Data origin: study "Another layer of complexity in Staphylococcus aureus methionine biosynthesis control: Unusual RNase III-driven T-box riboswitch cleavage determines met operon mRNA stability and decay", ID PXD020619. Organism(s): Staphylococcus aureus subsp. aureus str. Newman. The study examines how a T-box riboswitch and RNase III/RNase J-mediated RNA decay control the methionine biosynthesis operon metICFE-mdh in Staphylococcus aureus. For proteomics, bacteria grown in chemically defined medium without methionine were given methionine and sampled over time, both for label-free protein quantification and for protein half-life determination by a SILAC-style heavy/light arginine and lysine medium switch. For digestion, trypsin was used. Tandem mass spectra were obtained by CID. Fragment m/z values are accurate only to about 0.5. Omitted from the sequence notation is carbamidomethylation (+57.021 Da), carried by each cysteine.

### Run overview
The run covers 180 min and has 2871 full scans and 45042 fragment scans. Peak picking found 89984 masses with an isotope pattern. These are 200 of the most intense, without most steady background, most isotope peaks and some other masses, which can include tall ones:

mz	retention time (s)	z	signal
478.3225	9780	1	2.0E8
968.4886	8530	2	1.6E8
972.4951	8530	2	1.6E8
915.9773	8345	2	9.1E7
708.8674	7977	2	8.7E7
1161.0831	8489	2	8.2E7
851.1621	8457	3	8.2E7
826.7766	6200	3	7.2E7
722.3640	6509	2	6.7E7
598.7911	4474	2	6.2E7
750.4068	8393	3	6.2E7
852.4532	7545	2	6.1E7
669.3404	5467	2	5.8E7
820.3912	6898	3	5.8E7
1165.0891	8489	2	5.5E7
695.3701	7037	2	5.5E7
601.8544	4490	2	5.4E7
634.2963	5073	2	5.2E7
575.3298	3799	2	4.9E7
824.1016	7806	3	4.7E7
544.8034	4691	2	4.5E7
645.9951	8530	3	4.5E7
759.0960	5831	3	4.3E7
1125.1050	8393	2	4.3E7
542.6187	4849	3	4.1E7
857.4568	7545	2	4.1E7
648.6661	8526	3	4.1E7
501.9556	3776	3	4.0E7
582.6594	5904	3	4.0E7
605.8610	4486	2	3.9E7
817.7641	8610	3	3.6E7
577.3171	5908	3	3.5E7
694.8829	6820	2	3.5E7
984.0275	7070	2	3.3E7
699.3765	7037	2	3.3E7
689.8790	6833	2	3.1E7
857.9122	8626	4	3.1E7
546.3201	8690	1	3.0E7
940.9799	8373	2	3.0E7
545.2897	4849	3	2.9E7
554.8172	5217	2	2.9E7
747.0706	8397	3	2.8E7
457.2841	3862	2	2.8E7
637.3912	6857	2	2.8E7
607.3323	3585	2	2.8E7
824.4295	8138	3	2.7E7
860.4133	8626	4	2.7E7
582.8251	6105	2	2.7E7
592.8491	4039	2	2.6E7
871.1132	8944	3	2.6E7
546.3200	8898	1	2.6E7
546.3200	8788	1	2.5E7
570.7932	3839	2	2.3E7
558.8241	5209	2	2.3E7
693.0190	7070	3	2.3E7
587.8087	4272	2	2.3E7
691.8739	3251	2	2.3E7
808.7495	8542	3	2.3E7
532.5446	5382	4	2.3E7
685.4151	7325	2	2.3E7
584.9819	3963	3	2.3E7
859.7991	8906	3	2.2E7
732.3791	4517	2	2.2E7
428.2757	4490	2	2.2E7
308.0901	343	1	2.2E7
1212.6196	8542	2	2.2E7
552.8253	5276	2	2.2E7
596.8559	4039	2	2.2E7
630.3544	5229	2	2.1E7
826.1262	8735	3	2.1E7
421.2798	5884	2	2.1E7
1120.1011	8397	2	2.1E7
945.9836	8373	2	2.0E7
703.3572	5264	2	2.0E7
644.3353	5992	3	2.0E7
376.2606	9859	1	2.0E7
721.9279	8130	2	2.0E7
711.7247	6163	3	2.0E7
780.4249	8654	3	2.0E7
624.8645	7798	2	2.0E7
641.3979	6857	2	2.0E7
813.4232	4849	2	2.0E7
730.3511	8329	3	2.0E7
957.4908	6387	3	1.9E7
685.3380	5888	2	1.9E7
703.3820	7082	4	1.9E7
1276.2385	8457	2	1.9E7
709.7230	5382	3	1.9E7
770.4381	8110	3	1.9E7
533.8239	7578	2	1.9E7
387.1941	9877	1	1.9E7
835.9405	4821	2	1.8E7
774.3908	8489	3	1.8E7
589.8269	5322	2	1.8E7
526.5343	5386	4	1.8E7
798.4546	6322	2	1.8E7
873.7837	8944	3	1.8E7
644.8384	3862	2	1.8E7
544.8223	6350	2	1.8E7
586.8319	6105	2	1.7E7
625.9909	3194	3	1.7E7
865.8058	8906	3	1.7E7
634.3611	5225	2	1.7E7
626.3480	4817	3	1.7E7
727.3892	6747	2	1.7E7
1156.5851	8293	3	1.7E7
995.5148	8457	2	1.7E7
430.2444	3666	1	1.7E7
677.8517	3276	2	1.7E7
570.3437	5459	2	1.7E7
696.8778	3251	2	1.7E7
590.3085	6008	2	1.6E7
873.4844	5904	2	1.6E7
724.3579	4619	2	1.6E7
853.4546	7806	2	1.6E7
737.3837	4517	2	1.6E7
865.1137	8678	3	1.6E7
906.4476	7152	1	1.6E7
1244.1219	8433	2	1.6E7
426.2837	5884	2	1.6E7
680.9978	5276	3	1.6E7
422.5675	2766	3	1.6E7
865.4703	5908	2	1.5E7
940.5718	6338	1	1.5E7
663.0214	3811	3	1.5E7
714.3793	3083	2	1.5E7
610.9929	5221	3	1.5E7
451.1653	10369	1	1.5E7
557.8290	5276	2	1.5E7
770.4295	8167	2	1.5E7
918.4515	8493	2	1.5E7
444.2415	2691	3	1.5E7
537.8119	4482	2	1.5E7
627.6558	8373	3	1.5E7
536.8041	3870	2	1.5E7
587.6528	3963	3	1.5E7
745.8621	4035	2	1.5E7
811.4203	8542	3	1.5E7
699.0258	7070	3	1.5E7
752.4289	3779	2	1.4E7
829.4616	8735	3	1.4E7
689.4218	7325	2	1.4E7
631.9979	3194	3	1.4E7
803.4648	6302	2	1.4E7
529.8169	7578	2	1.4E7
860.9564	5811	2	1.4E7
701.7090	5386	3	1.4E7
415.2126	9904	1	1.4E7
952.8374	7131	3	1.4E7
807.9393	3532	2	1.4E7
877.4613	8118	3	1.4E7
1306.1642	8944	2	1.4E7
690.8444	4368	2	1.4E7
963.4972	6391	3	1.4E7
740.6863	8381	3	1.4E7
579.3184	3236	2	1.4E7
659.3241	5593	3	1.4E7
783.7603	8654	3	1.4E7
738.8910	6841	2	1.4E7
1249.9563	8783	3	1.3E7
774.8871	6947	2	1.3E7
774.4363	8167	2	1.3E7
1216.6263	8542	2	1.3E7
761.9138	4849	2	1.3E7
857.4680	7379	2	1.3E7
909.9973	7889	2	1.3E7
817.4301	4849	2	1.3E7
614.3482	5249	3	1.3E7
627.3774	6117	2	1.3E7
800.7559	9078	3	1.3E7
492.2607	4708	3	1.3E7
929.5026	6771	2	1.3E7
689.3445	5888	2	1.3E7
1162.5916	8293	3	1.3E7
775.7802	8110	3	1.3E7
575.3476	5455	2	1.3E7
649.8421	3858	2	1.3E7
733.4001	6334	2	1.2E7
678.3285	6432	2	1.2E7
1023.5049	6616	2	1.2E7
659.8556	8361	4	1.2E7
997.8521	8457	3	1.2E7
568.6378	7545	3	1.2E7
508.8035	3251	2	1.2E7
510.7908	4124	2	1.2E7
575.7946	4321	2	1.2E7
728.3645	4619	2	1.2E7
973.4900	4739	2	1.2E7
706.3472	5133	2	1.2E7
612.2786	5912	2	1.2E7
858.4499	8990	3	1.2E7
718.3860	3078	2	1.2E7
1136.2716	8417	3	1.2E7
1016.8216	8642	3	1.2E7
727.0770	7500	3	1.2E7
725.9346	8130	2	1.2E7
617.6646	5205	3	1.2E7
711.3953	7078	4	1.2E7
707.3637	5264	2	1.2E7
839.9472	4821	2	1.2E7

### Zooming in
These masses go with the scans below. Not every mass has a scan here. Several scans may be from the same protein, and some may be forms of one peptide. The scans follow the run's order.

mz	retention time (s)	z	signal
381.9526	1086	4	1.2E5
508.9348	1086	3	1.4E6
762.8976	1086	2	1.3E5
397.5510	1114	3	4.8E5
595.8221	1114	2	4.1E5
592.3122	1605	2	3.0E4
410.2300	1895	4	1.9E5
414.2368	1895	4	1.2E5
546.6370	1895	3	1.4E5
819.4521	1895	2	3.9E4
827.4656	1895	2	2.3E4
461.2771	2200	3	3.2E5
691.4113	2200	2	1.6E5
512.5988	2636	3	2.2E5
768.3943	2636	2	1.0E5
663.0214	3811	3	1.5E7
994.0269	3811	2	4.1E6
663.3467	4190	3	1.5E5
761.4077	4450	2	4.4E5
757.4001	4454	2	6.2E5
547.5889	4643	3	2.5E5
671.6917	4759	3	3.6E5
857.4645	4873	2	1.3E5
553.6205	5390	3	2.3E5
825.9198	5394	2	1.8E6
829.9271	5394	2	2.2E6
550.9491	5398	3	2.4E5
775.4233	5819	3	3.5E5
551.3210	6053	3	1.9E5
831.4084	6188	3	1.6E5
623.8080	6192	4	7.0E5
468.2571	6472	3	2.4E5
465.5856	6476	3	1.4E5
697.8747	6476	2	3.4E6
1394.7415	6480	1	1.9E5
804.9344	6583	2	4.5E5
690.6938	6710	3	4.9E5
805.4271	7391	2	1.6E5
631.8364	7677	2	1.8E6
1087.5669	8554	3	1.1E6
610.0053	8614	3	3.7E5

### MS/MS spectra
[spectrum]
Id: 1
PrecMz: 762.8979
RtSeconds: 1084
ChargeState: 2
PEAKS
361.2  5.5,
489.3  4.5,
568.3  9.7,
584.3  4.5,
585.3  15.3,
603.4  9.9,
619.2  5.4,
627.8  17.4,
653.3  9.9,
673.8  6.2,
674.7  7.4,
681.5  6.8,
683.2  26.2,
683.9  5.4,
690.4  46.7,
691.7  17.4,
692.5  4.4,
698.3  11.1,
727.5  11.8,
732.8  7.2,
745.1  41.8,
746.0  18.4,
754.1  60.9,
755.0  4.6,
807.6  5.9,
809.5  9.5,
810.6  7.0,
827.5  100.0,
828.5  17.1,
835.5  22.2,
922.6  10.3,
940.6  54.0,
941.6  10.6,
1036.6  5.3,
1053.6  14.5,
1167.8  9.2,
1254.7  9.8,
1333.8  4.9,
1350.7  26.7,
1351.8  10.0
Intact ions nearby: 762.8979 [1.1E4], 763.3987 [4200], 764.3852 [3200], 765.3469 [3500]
Assigned peaks:
y3 361.2
y4 489.3
y5 603.4
y6 690.4
y7 827.5
y8 940.6
y9 1053.6
y10 1167.8
y10(2+) 584.3
y11 1254.7
y11(2+) 627.8
y13(2+) 727.5
b6 585.3
b7 698.3
b8 835.5
b9 922.6
b13 1350.7
y7-18 809.5
y12-18(2+) 683.2
b6-17 568.3
b7-17 681.5
b13-17 1333.8
a8 807.6
p-18(2+) 754.1
y7 iso1 828.5
y8 iso1 941.6
b13 iso1 1351.8
Match: AAQSNLIHSNKADR [secure]
Protein: Small ribosomal subunit protein bS20 (rpsT, A6QHC8)

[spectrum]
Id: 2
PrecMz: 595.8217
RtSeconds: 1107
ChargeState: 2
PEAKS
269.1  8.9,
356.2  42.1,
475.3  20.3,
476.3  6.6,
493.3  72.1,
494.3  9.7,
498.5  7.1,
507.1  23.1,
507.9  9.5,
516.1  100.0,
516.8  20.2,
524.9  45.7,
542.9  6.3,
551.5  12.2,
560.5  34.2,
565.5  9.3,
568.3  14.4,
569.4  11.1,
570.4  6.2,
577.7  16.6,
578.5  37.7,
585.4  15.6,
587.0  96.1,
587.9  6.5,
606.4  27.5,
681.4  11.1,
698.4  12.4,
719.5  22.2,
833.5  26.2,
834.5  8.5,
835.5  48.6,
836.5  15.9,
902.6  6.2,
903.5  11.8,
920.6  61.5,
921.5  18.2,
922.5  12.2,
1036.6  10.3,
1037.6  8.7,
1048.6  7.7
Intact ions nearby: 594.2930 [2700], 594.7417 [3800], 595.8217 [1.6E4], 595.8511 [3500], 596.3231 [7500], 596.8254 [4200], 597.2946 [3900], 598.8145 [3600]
Compared with scan 1, this peptide measures about 334.15 Da lighter. Shared peaks include that scan's b6, b7 and b8. Moved by the same mass: scan 1's y5 to 269.1 (y2 here), y6 to 356.2 (y3 here), y7 to 493.3 (y4 here), y8 to 606.4 (y5 here), y9 to 719.5 (y6 here).
Assigned peaks:
y2 269.1
y3 356.2
y4 493.3
y5 606.4
y6 719.5
y7 833.5
y8 920.6
y9 1048.6
y9(2+) 524.9
y10(2+) 560.5
b6 585.4
b7 698.4
b8 835.5
b10 1036.6
y4-18 475.3
y8-18 902.6
y8-17 903.5
y10-18(2+) 551.5
b6-17 568.3
b7-17 681.4
p-18(2+) 587.0
y4 iso1 494.3
y7 iso1 834.5
b8 iso1 836.5
y8 iso1 921.5
b10 iso1 1037.6
Match: AAQSNLIHSNK[+8.0142] [secure]
Protein: Small ribosomal subunit protein bS20 (rpsT, A6QHC8)

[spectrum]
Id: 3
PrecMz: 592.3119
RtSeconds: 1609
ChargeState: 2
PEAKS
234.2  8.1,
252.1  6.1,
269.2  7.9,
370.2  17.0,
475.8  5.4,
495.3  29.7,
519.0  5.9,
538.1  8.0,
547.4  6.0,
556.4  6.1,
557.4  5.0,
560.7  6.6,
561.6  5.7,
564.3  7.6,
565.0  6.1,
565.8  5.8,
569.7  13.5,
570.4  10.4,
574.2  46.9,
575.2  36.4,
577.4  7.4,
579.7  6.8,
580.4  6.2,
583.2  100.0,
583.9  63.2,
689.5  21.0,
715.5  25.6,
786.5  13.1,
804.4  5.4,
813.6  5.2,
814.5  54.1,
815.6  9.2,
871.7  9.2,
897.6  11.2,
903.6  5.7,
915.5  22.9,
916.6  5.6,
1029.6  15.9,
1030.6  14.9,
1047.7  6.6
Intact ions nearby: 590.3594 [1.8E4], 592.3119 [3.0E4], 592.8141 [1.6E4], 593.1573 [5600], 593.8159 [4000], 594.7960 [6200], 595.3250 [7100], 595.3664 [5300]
Assigned peaks:
y2 269.2
y3 370.2
y6 689.5
y7 804.4
y8 903.6
b4 495.3
b6 715.5
b7 814.5
b8 915.5
b9 1029.6
y2-17 252.1
b8-18 897.6
y7-18 or a7 786.5
p-18(2+) 583.2
b7 iso1 815.6
b8 iso1 916.6
Match: NR[+10.0083]VDGYVTNK[+8.0142] [secure]
Protein: Aminopeptidase PepS (pepS, A0A0H3K9D2)

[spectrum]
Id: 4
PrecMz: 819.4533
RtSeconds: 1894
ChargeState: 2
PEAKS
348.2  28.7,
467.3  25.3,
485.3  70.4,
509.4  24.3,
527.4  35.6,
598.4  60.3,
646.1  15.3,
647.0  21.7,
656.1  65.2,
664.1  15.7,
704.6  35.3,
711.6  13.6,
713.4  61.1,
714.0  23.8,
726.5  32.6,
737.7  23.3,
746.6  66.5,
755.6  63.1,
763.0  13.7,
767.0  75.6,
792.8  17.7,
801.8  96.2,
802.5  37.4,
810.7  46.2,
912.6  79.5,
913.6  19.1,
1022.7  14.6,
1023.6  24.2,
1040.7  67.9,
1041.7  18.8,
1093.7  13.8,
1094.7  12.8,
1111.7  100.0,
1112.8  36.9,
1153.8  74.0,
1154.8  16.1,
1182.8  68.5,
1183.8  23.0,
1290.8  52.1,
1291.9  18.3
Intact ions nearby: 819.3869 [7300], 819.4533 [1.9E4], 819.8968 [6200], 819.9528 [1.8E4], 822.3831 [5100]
Assigned peaks:
y3 348.2
y4 485.3
y5 598.4
y6 711.6
y8 912.6
y9 1040.7
y10 1111.7
y11 1182.8
y12(2+) 656.1
y13(2+) 713.4
y14(2+) 763.0
b5 527.4
b7 726.5
b11 1153.8
b12 1290.8
b12(2+) 646.1
b14(2+) 746.6
y4-18 467.3
y10-18 1093.7
y12-18(2+) 647.0
b5-18 509.4
b10-18 or y9-18 1022.7
b10-17 or y9-17 1023.6
p-18(2+) 810.7
y8 iso1 913.6
y9 iso1 1041.7
y10 iso1 1112.8
b11 iso1 1154.8
y11 iso1 1183.8
b12 iso1 1291.9
Match: LVDKAAQSNLIHSNK [secure]
Protein: Small ribosomal subunit protein bS20 (rpsT, A6QHC8)

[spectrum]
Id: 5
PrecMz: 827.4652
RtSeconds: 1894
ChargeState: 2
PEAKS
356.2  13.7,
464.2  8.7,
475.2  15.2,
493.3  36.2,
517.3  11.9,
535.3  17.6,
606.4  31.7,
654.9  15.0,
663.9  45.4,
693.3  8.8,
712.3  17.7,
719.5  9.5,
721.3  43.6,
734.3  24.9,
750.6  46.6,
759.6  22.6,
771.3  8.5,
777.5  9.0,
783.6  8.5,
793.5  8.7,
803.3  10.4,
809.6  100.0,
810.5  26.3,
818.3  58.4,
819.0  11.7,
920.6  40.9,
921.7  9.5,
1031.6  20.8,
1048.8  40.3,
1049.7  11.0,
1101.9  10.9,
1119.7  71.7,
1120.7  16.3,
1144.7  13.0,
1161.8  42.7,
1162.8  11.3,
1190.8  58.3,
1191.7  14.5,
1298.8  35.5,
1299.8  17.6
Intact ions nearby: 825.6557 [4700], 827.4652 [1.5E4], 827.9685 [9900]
Against scan 4, this peptide measures about 16.02 Da heavier. Moved by the same mass, divided by the ion's charge: that scan's y12(2+) to 663.9, y13(2+) to 721.3, y14(2+) to 771.3.
Assigned peaks:
y3 356.2
y4 493.3
y6 719.5
y8 920.6
y9 1048.8
y10 1119.7
y11 1190.8
y12(2+) 663.9
y13(2+) 721.3
y14(2+) 771.3
b4 464.2
b5 535.3
b7 734.3
b11 1161.8
b12 1298.8
b14(2+) 750.6
y4-18 475.2
y12-18(2+) 654.9
b5-18 517.3
b11-17 1144.7
a8 793.5
y5 or b6 606.4
b10-17 or y9-17 1031.6
p-18(2+) 818.3
y8 iso1 921.7
y9 iso1 1049.7
y10 iso1 1120.7
b11 iso1 1162.8
y11 iso1 1191.7
b12 iso1 1299.8
Match: LVDK[+8.0142]AAQSNLIHSNK[+8.0142] [secure]
Protein: Small ribosomal subunit protein bS20 (rpsT, A6QHC8)

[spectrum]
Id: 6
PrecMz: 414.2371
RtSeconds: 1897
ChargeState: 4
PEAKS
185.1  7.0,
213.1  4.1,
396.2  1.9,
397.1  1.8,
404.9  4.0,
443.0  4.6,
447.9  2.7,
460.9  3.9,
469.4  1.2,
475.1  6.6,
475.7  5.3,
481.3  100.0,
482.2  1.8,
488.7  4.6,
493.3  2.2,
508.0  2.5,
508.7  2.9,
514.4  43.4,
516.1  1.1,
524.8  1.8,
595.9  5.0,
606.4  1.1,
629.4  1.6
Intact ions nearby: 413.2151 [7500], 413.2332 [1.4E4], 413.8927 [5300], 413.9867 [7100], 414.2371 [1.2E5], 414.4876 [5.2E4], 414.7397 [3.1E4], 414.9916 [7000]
Assigned peaks:
y4 493.3
y8(2+) 460.9
y11(2+) 595.9
y13(3+) 481.3
y14(3+) 514.4
b2 213.1
a2 185.1
Match: LVDK[+8.0142]AAQSNLIHSNK[+8.0142] [secure]
Protein: Small ribosomal subunit protein bS20 (rpsT, A6QHC8)

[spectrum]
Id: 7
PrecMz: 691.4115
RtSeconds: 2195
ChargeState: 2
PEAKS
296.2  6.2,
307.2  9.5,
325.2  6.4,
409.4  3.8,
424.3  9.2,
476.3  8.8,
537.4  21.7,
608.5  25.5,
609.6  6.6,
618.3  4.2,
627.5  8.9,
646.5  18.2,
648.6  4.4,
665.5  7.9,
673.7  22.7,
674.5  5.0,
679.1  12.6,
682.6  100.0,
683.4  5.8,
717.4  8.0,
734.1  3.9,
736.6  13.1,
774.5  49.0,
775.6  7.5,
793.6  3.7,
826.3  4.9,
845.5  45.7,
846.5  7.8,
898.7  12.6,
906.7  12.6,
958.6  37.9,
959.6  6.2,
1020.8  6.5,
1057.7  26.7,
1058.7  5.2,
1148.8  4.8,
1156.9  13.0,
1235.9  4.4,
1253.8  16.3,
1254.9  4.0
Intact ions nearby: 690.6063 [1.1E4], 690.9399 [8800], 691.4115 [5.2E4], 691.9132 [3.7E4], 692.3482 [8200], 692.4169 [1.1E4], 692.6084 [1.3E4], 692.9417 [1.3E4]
Assigned peaks:
y4 476.3
y6 646.5
y7 717.4
y8 774.5
y9 845.5
y10 958.6
y11 1057.7
y12 1156.9
y13 1253.8
y13(2+) 627.5
b3 325.2
b4 424.3
b5 537.4
b6 608.5
b7 665.5
b8 736.6
b9 793.6
b10 906.7
b11 1020.8
b12 1148.8
b3-18 307.2
b7-17 648.6
p-18(2+) 682.6
b6 iso1 609.6
y9 iso1 846.5
y10 iso1 959.6
y11 iso1 1058.7
y13 iso1 1254.9
Match: KPVVLAGAGINQSK [secure]
Protein: Acetolactate synthase (ilvB, A0A0H3K9N7)

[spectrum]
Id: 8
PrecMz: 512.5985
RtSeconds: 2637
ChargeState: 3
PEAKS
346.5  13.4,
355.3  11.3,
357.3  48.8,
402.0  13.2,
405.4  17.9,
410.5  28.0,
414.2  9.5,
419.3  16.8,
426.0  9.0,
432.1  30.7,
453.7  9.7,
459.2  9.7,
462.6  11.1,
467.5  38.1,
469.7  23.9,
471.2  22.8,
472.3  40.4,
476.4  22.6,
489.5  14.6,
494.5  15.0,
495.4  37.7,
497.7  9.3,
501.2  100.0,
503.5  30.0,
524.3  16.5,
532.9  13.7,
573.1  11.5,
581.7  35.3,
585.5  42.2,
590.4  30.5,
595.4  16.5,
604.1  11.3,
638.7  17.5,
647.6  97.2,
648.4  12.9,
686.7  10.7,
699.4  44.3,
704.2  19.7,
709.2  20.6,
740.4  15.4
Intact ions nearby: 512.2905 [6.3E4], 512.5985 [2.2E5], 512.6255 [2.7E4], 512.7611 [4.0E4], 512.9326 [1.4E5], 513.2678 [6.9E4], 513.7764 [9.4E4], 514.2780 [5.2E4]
Assigned peaks:
y3 357.3
y4 472.3
y6 699.4
y7(2+) 414.2
y8(2+) 471.2
b5 595.4
b6(2+) 355.3
b7(2+) 419.3
b8(2+) 476.4
b9(2+) 532.9
b10(2+) 590.4
y5 or y10(2+) 585.5
Match: TQHEVNQNIDPLK [secure]
Protein: Acetolactate synthase (ilvB, A0A0H3K9N7)

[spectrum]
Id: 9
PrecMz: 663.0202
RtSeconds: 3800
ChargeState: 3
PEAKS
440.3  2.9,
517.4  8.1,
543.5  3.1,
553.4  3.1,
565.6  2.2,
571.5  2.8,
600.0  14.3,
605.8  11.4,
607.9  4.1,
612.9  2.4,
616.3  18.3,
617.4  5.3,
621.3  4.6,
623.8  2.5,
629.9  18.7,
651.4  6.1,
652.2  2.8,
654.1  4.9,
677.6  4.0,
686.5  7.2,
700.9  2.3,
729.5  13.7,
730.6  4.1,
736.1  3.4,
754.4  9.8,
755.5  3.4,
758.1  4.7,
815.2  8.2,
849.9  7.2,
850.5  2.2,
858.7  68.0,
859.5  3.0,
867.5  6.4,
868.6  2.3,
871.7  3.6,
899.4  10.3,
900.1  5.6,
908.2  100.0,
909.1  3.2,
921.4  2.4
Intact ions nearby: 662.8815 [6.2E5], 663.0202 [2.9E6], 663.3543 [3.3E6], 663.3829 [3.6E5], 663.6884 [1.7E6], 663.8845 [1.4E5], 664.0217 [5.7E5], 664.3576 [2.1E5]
Assigned peaks:
y5 517.4
y6 616.3
y7 729.5
y11(2+) 607.9
y14(2+) 758.1
y15(2+) 815.2
y17(2+) 908.2
y17(3+) 605.8
b12(2+) 629.9
b13(2+) 686.5
y8 or y16(2+) 858.7
y17-18(2+) or y17-17(2+) 899.4
y6 iso1 617.4
y7 iso1 730.6
Match: TAVSNNADNKNELVSLAVK [secure]
Protein: Small ribosomal subunit protein bS20 (rpsT, A6QHC8)

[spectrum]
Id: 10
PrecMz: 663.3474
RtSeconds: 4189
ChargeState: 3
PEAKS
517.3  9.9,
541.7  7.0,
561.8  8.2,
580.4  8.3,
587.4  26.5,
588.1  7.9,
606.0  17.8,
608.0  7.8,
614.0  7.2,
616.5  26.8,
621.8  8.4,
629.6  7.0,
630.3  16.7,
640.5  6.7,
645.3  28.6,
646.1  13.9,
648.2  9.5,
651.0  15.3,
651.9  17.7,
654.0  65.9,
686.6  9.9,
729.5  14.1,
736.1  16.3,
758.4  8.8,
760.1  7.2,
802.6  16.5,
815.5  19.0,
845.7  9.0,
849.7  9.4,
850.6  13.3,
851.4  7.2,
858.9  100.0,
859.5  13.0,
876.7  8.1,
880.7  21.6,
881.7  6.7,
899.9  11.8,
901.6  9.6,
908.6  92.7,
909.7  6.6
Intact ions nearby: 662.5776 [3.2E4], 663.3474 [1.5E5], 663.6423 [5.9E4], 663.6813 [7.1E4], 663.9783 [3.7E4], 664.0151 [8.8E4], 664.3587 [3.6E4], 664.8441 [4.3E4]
Assigned peaks:
y5 517.3
y6 616.5
y7 729.5
y11(2+) 608.0
y14(2+) 758.4
y15(2+) 815.5
y16(2+) 858.9
y17(2+) 908.6
b12(2+) 630.3
Match: TAVSNN[+0.9840]ADNKNELVSLAVK [outside chance]; else TAVSNNADNKN[+0.9840]ELVSLAVK [outside chance]; else TAVSNNADN[+0.9840]KNELVSLAVK [outside chance]
Protein: Small ribosomal subunit protein bS20 (rpsT, A6QHC8), if the peptide is right

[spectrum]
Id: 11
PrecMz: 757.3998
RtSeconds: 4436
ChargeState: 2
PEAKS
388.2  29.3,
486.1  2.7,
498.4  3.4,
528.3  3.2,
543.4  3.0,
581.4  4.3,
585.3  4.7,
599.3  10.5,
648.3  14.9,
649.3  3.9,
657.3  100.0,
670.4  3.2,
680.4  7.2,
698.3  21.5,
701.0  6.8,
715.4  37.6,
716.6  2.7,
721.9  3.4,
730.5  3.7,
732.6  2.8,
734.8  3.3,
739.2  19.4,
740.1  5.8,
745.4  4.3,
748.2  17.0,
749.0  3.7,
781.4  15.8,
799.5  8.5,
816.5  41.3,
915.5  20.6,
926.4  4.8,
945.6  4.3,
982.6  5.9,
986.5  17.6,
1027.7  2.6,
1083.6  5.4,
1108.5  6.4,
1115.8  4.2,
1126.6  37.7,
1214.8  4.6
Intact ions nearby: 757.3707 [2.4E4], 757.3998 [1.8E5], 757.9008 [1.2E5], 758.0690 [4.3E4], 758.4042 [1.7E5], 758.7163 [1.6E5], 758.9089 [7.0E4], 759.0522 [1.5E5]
Assigned peaks:
y4 388.2
y7 715.4
y8 816.5
y9 915.5
y10 986.5
y13(2+) 657.3
y14(2+) 701.0
b5 528.3
b6 599.3
b7 698.3
b8 799.5
b11 1126.6
y13-18(2+) 648.3
b6-18 581.4
b7-18 680.4
b8-18 781.4
b11-18 1108.5
a7 670.4
p-18(2+) 748.2
Match: ISPTEAVTPMVPSGK [secure]
Protein: Acetolactate synthase (ilvB, A0A0H3K9N7)

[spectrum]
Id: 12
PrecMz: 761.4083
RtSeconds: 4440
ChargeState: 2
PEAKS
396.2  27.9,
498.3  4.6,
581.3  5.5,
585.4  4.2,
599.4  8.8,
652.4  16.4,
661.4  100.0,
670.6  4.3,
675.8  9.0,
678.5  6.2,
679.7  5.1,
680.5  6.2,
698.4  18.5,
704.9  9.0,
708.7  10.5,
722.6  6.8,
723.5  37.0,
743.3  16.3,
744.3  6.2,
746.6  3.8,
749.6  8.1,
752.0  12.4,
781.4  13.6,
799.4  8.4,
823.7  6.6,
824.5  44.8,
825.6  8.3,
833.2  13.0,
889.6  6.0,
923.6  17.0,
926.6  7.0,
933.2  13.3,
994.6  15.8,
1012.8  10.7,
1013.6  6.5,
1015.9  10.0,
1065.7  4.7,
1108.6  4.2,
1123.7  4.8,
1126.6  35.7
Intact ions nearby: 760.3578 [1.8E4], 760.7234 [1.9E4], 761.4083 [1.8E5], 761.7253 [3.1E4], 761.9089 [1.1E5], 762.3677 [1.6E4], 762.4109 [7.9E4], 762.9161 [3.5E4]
Compared with scan 11, this peptide measures about 8.02 Da heavier. Recurring here: that scan's b6, b7, b8 and b11. Moved by the same mass: scan 11's y4 to 396.2, y7 to 723.5, y8 to 824.5, y9 to 923.6, y10 to 994.6.
Assigned peaks:
y4 396.2
y7 723.5
y8 824.5
y9 923.6
y10 994.6
y11 1123.7
y13(2+) 661.4
y14(2+) 704.9
b6 599.4
b7 698.4
b8 799.4
b11 1126.6
y13-18(2+) 652.4
b6-18 581.3
b7-18 680.5
b8-18 781.4
b11-18 1108.6
y8 iso1 825.6
Match: ISPTEAVTPMVPSGK[+8.0142] [secure]
Protein: Acetolactate synthase (ilvB, A0A0H3K9N7)

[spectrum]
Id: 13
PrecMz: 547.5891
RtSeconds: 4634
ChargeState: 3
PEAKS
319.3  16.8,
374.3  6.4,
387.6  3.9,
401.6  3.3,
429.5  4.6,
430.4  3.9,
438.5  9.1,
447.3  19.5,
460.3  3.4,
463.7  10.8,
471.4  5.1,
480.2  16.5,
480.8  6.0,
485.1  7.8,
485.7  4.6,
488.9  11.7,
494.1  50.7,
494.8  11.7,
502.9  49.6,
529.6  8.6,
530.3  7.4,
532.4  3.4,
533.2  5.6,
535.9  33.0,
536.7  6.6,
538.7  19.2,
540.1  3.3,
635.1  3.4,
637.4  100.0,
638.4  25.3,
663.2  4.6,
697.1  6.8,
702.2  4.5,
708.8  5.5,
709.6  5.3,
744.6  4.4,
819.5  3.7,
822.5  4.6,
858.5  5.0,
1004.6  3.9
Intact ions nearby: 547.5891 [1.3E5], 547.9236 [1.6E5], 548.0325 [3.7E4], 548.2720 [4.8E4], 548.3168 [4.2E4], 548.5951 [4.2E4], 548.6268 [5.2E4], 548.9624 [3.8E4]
Assigned peaks:
y5 637.4
y5(2+) 319.3
y7 822.5
b7 819.5
b8(2+) 438.5
b9 1004.6
b9(2+) 502.9
y12-18(3+) 463.7
b8-18 858.5
b9-18(2+) 494.1
y5 iso1 638.4
Match: FSHSVFNGQPDFMK [probable]
Protein: Acetolactate synthase (ilvB, A0A0H3K9N7)

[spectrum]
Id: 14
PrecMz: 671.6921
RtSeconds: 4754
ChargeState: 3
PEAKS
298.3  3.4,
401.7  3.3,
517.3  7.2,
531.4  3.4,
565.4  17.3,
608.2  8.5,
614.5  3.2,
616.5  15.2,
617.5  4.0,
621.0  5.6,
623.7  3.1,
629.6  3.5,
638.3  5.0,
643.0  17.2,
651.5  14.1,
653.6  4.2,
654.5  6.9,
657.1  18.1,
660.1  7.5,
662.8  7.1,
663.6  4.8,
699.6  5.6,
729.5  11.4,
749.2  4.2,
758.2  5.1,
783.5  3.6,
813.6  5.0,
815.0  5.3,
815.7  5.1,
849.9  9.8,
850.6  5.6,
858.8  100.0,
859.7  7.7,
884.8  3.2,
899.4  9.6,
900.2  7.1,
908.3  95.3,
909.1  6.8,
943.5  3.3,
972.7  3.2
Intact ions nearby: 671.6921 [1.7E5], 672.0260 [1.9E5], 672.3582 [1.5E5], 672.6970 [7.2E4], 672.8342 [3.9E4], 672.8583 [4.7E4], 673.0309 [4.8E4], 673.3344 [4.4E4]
Against scan 9, the neutral mass is about 26.02 Da heavier. The peaks in common include that scan's y5, y6, y7, y11(2+), y14(2+), y15(2+) and y17(2+). Moved by the same mass, divided by the ion's charge: scan 9's b12(2+) to 643.0, b13(2+) to 699.6.
Assigned peaks:
y5 517.3
y6 616.5
y7 729.5
y9 972.7
y11(2+) 608.2
y14(2+) 758.2
y15(2+) 815.0
y17(2+) 908.3
y18(2+) 943.5
b3 298.3
b12(2+) 643.0
b13(2+) 699.6
b17(2+) 884.8
y16-18(2+) or y16-17(2+) 849.9
y16(2+) or y8 858.8
y17-18(2+) or y17-17(2+) 899.4
y6 iso1 617.5
Match: [+26.0157]-TAVSNNADNKNELVSLAVK [favoured]
Protein: Small ribosomal subunit protein bS20 (rpsT, A6QHC8), if the peptide is right

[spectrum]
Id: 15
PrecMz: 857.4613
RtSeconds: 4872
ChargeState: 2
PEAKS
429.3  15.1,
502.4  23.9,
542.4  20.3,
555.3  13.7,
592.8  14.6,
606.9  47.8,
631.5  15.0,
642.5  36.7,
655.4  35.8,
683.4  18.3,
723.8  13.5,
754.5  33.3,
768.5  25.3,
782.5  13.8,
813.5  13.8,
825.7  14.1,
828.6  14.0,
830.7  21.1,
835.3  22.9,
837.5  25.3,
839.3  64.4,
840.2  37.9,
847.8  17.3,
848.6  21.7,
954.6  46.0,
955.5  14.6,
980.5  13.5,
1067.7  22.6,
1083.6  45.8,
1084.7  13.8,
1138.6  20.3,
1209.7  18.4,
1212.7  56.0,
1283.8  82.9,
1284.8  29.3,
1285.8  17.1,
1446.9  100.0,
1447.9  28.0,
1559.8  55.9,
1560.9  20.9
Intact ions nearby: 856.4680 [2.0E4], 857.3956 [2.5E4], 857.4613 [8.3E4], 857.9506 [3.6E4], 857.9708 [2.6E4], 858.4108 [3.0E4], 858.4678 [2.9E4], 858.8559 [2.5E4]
Assigned peaks:
y4 502.4
y5 631.5
b3 429.3
b5 655.4
b6 768.5
b8 954.6
b9 1083.6
b9(2+) 542.4
b10 1212.7
b10(2+) 606.9
b11 1283.8
b11(2+) 642.5
b12 1446.9
b13 1559.8
b7-18 837.5
p-18(2+) 848.6
b8 iso1 955.5
b9 iso1 1084.7
b11 iso1 1284.8
b12 iso1 1447.9
b13 iso1 1560.9
Match: R[+10.0083]VYPELSVEEAYIK[+8.0142] [secure]
Protein: Aminopeptidase PepS (pepS, A0A0H3K9D2)

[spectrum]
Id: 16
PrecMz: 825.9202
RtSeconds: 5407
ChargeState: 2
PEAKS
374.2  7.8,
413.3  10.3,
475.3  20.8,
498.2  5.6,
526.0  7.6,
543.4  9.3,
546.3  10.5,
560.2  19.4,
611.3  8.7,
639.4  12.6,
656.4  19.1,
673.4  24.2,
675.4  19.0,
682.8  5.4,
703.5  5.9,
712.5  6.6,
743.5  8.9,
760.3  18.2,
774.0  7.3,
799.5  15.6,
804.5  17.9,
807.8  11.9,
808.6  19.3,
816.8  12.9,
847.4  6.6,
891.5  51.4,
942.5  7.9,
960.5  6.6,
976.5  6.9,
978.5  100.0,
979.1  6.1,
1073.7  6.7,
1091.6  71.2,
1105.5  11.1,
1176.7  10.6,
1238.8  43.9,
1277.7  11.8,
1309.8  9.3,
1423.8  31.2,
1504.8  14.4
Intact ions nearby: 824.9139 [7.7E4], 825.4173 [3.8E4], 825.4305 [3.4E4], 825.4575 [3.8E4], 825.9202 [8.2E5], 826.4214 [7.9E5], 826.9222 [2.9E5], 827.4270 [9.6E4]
Assigned peaks:
y3 374.2
y4 475.3
y6 675.4
y7 804.5
y8 891.5
y9 978.5
y10 1091.6
y11 1238.8
y12 1309.8
y13 1423.8
y13(2+) 712.5
b4 413.3
b5 560.2
b6 673.4
b8 847.4
b9 976.5
b10 1105.5
b11 1176.7
b12 1277.7
b14 1504.8
y9-18 960.5
y10-18 1073.7
y13-18(2+) 703.5
b5-17 543.4
b6-17 656.4
b7-17 743.5
y5 or y10(2+) 546.3
p-18(2+) 816.8
Match: NINAFLSSEEATNLK [secure]
Protein: Uncharacterized protein (ACR79_02820, W8U6A7)

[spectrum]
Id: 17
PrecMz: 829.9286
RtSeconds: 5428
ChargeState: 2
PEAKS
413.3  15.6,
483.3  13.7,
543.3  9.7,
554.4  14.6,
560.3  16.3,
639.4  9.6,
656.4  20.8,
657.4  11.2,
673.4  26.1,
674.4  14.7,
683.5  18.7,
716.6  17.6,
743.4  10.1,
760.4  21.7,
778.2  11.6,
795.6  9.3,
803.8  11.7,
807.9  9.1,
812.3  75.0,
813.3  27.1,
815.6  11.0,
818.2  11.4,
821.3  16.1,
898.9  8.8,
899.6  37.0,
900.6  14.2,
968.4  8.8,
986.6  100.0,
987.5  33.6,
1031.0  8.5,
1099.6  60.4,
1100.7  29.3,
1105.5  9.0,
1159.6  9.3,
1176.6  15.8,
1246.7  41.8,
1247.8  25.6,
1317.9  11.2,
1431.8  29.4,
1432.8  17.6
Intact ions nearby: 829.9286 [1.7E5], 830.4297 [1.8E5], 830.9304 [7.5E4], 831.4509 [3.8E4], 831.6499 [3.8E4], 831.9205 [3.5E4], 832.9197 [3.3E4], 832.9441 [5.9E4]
Compared with scan 16, the neutral mass is about 8.02 Da heavier. Shared peaks include scan 16's b4, b5, b6, b10 and b11. Shifted by that mass: scan 16's y4 to 483.3, y6 to 683.5, y7 to 812.3, y8 to 899.6, y9 to 986.6.
Assigned peaks:
y4 483.3
y5 554.4
y6 683.5
y7 812.3
y8 899.6
y9 986.6
y10 1099.6
y11 1246.7
y13 1431.8
y13(2+) 716.6
b4 413.3
b5 560.3
b6 673.4
b7 760.4
b10 1105.5
b11 1176.6
b5-17 543.3
b6-17 656.4
b7-17 743.4
b11-17 1159.6
p-18(2+) 821.3
b6-17 iso1 657.4
b6 iso1 674.4
y7 iso1 813.3
y8 iso1 900.6
y9 iso1 987.5
y10 iso1 1100.7
y11 iso1 1247.8
y13 iso1 1432.8
Match: NINAFLSSEEATNLK[+8.0142] [secure]
Protein: Uncharacterized protein (ACR79_02820, W8U6A7)

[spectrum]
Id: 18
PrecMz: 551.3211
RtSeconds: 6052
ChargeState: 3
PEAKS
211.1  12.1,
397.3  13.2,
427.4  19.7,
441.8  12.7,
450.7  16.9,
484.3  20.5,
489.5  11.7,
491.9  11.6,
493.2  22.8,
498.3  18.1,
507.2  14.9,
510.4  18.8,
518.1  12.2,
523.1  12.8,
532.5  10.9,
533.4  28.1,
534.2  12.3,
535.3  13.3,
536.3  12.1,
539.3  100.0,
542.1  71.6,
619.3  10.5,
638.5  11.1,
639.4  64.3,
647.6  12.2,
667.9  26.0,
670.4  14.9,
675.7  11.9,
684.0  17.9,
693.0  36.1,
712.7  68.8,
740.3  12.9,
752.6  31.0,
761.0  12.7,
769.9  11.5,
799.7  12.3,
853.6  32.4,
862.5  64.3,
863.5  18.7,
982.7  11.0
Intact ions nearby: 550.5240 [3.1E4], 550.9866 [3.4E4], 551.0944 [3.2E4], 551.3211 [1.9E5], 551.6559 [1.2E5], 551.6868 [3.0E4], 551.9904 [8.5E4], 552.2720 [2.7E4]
Assigned peaks:
y3 397.3
y4 510.4
y5 639.4
y6 752.6
y7 853.6
y7(2+) 427.4
y8 982.7
y8(2+) 491.9
y13(2+) 769.9
b4 498.3
b6 670.4
b7 799.7
b8(2+) 450.7
b9(2+) 507.2
y12-18(2+) 693.0
b8-18(2+) 441.8
Match: LK[+8.0142]TFTAETLELLEK[+8.0142] [secure]
Protein: Uncharacterized protein (ACR79_02820, W8U6A7)

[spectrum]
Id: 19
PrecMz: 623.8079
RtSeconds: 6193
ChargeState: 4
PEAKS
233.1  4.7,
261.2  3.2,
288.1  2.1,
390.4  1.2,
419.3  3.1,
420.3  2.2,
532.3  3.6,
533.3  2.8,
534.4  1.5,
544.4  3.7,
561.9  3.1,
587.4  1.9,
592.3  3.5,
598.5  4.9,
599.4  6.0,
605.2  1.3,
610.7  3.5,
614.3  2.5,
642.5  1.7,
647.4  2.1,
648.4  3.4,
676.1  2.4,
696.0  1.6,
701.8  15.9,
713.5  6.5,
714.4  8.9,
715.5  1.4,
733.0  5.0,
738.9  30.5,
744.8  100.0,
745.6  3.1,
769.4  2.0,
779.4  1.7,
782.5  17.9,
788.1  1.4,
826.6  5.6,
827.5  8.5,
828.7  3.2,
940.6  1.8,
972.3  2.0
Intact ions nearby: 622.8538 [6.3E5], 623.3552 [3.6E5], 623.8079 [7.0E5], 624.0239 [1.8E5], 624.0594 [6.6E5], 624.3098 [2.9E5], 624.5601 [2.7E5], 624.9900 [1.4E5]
Assigned peaks:
y6 779.4
y9(2+) 561.9
y11(2+) 676.1
y12(2+) 733.0
y16(2+) 972.3
y17(3+) 701.8
y18(3+) 744.8
y19(3+) 782.5
b2 261.2
y18-18(3+) 738.9
b4-18 532.3
a2 233.1
Match: FLECLNDK[+8.0142]NVETIEHSDWVK[+8.0142] [secure]
Protein: Acetolactate synthase (ilvB, A0A0H3K9N7)

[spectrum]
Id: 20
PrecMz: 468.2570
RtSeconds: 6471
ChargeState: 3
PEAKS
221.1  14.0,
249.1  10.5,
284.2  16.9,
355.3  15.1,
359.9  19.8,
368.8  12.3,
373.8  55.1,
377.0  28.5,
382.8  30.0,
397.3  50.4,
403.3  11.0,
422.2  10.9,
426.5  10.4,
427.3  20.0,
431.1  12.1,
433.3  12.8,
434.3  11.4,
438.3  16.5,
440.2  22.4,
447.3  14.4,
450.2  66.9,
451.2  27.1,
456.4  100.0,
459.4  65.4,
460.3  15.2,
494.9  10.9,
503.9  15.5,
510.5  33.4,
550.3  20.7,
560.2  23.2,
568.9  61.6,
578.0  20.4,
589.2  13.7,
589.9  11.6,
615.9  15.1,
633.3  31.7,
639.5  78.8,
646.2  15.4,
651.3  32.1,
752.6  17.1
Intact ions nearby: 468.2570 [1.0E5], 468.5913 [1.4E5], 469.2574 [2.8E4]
Relative to scan 18, the neutral mass is about 249.19 Da lighter. Shared peaks include scan 18's y3, y4, y5, y6 and y7(2+). Moved by the same mass, divided by the ion's charge: scan 18's b7 to 550.3 (b5 here), b9(2+) to 382.8 (b7(2+) here).
Assigned peaks:
y2 284.2
y3 397.3
y4 510.5
y5 639.5
y6 752.6
y6(2+) 377.0
y7(2+) 427.3
y10(2+) 578.0
b5 550.3
b7(2+) 382.8
b8(2+) 447.3
b9(2+) 503.9
b4-18 403.3
b7-18(2+) 373.8
b8-18(2+) 438.3
b9-18(2+) 494.9
b11-18(2+) 615.9
a2 221.1
y11(2+) or b6 651.3
Match: TFTAETLELLEK[+8.0142] [secure]
Protein: Uncharacterized protein (ACR79_02820, W8U6A7)

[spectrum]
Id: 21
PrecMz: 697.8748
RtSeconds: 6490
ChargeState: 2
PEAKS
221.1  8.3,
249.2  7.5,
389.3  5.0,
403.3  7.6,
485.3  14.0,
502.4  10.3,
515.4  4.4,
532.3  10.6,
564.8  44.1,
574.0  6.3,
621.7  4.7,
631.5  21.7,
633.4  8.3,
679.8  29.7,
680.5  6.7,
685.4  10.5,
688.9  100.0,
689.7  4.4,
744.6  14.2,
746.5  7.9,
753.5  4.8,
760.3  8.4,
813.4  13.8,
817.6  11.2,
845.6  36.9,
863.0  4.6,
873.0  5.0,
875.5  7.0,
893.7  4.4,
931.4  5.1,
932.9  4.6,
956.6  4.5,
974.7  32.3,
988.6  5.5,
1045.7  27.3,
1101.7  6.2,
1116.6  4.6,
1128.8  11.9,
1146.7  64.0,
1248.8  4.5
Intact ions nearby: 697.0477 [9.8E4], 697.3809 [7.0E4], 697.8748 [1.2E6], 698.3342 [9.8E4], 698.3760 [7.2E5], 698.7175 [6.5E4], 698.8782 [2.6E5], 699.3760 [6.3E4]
Against scan 20, this peptide measures about 8.01 Da lighter. Moved by the same mass, divided by the ion's charge: that scan's y3 to 389.3, y4 to 502.4, y5 to 631.5, y6 to 744.6, y10(2+) to 574.0.
Assigned peaks:
y3 389.3
y4 502.4
y5 631.5
y6 744.6
y7 845.6
y8 974.7
y9 1045.7
y10 1146.7
y10(2+) 574.0
b2 249.2
b8 893.7
b11 1248.8
y4-17 485.3
y8-18 956.6
y10-18 1128.8
y10-18(2+) 564.8
b4-18 403.3
b5-18 532.3
b6-18 633.4
b7-18 746.5
b8-18 875.5
b9-18 988.6
b10-18 1101.7
a2 221.1
p-18(2+) 688.9
Match: TFTAETLELLEK [secure]
Protein: Uncharacterized protein (ACR79_02820, W8U6A7)

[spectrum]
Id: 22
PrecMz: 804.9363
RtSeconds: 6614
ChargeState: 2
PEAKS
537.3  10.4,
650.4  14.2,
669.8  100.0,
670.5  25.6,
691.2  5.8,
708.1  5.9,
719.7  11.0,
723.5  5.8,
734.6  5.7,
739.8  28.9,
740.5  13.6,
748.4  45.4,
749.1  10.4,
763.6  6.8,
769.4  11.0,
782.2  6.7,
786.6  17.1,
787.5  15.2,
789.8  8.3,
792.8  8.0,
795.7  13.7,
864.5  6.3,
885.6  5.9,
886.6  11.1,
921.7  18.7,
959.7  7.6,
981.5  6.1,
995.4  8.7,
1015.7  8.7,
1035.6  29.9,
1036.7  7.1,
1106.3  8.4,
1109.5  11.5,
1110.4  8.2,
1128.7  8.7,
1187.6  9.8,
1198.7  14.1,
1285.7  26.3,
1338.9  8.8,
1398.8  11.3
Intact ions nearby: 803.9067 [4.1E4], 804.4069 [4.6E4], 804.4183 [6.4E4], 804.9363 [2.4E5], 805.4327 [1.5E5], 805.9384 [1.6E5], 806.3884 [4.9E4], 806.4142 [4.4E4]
Assigned peaks:
y4 537.3
y5 650.4
y6 763.6
y7 864.5
y8 921.7
y9 1035.6
y10 1198.7
y11 1285.7
y12 1398.8
y13(2+) 748.4
b9 959.7
b11 1187.6
b6-18 670.5
y9 iso1 1036.7
Match: LPLSYNGTIIDQFK [secure]
Protein: Aminopeptidase PepS (pepS, A0A0H3K9D2)

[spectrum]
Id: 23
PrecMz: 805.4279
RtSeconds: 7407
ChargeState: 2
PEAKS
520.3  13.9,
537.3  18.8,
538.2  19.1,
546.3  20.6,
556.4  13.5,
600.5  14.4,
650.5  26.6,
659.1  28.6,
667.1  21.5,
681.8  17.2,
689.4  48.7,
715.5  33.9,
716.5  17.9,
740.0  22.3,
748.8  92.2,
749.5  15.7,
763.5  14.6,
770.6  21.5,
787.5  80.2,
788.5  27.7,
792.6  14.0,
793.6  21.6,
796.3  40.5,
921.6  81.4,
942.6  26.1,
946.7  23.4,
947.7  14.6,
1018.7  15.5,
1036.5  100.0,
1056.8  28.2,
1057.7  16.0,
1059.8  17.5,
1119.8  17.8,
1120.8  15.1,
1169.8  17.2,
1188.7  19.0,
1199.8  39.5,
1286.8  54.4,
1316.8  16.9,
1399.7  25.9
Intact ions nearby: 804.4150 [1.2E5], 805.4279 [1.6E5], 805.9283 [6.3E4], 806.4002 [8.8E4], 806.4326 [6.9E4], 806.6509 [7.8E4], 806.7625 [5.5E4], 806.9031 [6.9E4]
Relative to scan 22, the neutral mass is about 0.98 Da heavier. Shared peaks include that scan's y4, y5, y6, y8 and y13(2+).
Assigned peaks:
y4 537.3
y5 650.5
y6 763.5
y8 921.6
y9 1036.5
y10 1199.8
y10(2+) 600.5
y11 1286.8
y12 1399.7
y13(2+) 748.8
b6 689.4
b11 1188.7
b12 1316.8
y4-17 520.3
y13-18(2+) 740.0
b5-18 556.4
b9-18 942.6
a5 546.3
p-18(2+) 796.3
Match: LPLSYN[+0.9840]GTIIDQFK [secure]
Protein: Aminopeptidase PepS (pepS, A0A0H3K9D2)

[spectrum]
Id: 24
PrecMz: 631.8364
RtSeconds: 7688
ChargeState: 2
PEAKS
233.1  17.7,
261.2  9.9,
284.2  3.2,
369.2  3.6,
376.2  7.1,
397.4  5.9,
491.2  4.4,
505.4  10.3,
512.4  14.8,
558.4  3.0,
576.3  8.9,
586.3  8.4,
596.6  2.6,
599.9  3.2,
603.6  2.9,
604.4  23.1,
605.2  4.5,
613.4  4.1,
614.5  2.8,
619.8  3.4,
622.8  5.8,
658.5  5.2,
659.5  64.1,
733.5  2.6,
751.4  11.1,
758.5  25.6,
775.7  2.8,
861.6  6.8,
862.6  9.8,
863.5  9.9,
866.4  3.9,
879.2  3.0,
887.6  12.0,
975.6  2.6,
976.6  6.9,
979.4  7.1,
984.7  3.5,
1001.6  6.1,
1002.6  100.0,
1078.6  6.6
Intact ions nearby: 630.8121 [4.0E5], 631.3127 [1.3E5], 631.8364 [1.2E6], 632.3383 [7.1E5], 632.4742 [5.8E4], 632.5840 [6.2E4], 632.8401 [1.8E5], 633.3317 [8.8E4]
Assigned peaks:
y2 284.2
y3 397.4
y4 512.4
y5 659.5
y6 758.5
y7 887.6
y8 1002.6
y9(2+) 558.4
b2 261.2
b3 376.2
b4 505.4
b5 604.4
b6 751.4
b7 866.4
b9 1078.6
y8-18 984.7
b5-18 586.3
b6-18 733.5
a2 233.1
a5 576.3
b5 iso1 605.2
Match: FIDEVFDIVR[+10.0083] [secure]
Protein: Aminopeptidase PepS (pepS, A0A0H3K9D2)

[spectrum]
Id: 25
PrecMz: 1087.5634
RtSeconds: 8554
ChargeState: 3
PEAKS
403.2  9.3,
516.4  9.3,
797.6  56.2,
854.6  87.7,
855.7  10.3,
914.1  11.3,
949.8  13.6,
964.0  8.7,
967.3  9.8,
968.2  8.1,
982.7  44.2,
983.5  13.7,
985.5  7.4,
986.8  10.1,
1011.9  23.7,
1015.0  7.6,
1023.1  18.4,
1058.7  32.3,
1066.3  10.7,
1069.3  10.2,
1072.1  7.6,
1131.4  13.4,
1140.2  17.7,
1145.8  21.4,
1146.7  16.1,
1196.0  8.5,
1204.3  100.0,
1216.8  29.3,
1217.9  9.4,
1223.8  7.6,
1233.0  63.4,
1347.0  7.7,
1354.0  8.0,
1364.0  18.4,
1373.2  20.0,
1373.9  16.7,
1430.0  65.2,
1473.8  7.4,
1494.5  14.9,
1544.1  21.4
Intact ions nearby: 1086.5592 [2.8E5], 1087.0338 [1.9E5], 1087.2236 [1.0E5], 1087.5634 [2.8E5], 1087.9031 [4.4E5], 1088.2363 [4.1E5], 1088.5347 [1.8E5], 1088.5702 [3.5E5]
Assigned peaks:
y3 403.2
y4 516.4
y7 797.6
y8 854.6
y9 982.7
y10 1145.8
y11 1216.8
b16(2+) 914.1
b17(2+) 949.8
b18(2+) 1023.1
b19(2+) 1058.7
b20(2+) 1140.2
b21(2+) 1204.3
b22(2+) 1233.0
b25(2+) 1373.2
b26(2+) 1430.0
b27(2+) 1494.5
b28(2+) 1544.1
y12-17 1347.0
b20-18(2+) 1131.4
b22-18(2+) 1223.8
y8 iso1 855.7
y9 iso1 983.5
y10 iso1 1146.7
y11 iso1 1217.9
Match: GFLIDKPEQLEEQLDAAFAYQGPALIEVR [probable]
Protein: Acetolactate synthase (ilvB, A0A0H3K9N7)

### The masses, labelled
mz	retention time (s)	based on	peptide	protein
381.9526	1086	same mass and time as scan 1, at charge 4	AAQSNLIHSNKADR	rpsT
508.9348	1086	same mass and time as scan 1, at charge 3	AAQSNLIHSNKADR	rpsT
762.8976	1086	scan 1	AAQSNLIHSNKADR	rpsT
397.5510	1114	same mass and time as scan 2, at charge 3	AAQSNLIHSNK[+8.0142]	rpsT
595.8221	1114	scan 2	AAQSNLIHSNK[+8.0142]	rpsT
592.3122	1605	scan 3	NR[+10.0083]VDGYVTNK[+8.0142]	pepS
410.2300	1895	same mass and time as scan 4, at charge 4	LVDKAAQSNLIHSNK	rpsT
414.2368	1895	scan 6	LVDK[+8.0142]AAQSNLIHSNK[+8.0142]	rpsT
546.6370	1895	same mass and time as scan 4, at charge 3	LVDKAAQSNLIHSNK	rpsT
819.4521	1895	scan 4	LVDKAAQSNLIHSNK	rpsT
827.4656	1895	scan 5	LVDK[+8.0142]AAQSNLIHSNK[+8.0142]	rpsT
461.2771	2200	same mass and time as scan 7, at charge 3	KPVVLAGAGINQSK	ilvB
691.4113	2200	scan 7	KPVVLAGAGINQSK	ilvB
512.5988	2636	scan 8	TQHEVNQNIDPLK	ilvB
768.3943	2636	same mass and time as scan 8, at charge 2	TQHEVNQNIDPLK	ilvB
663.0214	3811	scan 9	TAVSNNADNKNELVSLAVK	rpsT
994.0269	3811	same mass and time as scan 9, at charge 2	TAVSNNADNKNELVSLAVK	rpsT
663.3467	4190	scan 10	TAVSNN[+0.9840]ADNKNELVSLAVK (only a guess)	rpsT, if the peptide is right
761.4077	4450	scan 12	ISPTEAVTPMVPSGK[+8.0142]	ilvB
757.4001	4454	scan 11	ISPTEAVTPMVPSGK	ilvB
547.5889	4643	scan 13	FSHSVFNGQPDFMK	ilvB
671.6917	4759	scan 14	[+26.0157]-TAVSNNADNKNELVSLAVK (uncertain)	rpsT, if the peptide is right
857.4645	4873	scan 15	R[+10.0083]VYPELSVEEAYIK[+8.0142]	pepS
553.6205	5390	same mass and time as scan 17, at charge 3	NINAFLSSEEATNLK[+8.0142]	Uncharacterized protein (W8U6A7)
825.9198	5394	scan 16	NINAFLSSEEATNLK	Uncharacterized protein (W8U6A7)
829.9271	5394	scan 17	NINAFLSSEEATNLK[+8.0142]	Uncharacterized protein (W8U6A7)
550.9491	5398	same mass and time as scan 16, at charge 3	NINAFLSSEEATNLK	Uncharacterized protein (W8U6A7)
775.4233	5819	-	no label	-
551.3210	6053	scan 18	LK[+8.0142]TFTAETLELLEK[+8.0142]	Uncharacterized protein (W8U6A7)
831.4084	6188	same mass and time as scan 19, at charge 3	FLECLNDK[+8.0142]NVETIEHSDWVK[+8.0142]	ilvB
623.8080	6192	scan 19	FLECLNDK[+8.0142]NVETIEHSDWVK[+8.0142]	ilvB
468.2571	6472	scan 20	TFTAETLELLEK[+8.0142]	Uncharacterized protein (W8U6A7)
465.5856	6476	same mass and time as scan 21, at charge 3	TFTAETLELLEK	Uncharacterized protein (W8U6A7)
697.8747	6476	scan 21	TFTAETLELLEK	Uncharacterized protein (W8U6A7)
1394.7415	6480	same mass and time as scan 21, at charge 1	TFTAETLELLEK	Uncharacterized protein (W8U6A7)
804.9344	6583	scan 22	LPLSYNGTIIDQFK	pepS
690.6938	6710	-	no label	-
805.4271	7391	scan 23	LPLSYN[+0.9840]GTIIDQFK	pepS
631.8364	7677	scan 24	FIDEVFDIVR[+10.0083]	pepS
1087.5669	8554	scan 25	GFLIDKPEQLEEQLDAAFAYQGPALIEVR	ilvB
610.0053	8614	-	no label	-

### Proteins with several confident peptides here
- Scans 1, 2, 4, 5, 6 and 9: 4 peptides of Small ribosomal subunit protein bS20 (rpsT, A6QHC8). These scans cover residues 37-73 of its 83 residues. Scans 10 and 14 may belong here too.
- Scans 3, 15, 22, 23 and 24: 4 peptides of Aminopeptidase PepS (pepS, A0A0H3K9D2). These scans cover residues 160-183 and 264-287 of its 418 residues.
- Scans 7, 8, 11, 12, 13, 19 and 25: 6 peptides of Acetolactate synthase (ilvB, A0A0H3K9N7). These scans cover residues 4-16, 236-249, 355-374, 516-529 and 538-581 of its 589 residues.
- Scans 16, 17, 18, 20 and 21: 3 peptides of Uncharacterized protein (ACR79_02820, W8U6A7). These scans cover residues 6-34 of its 65 residues.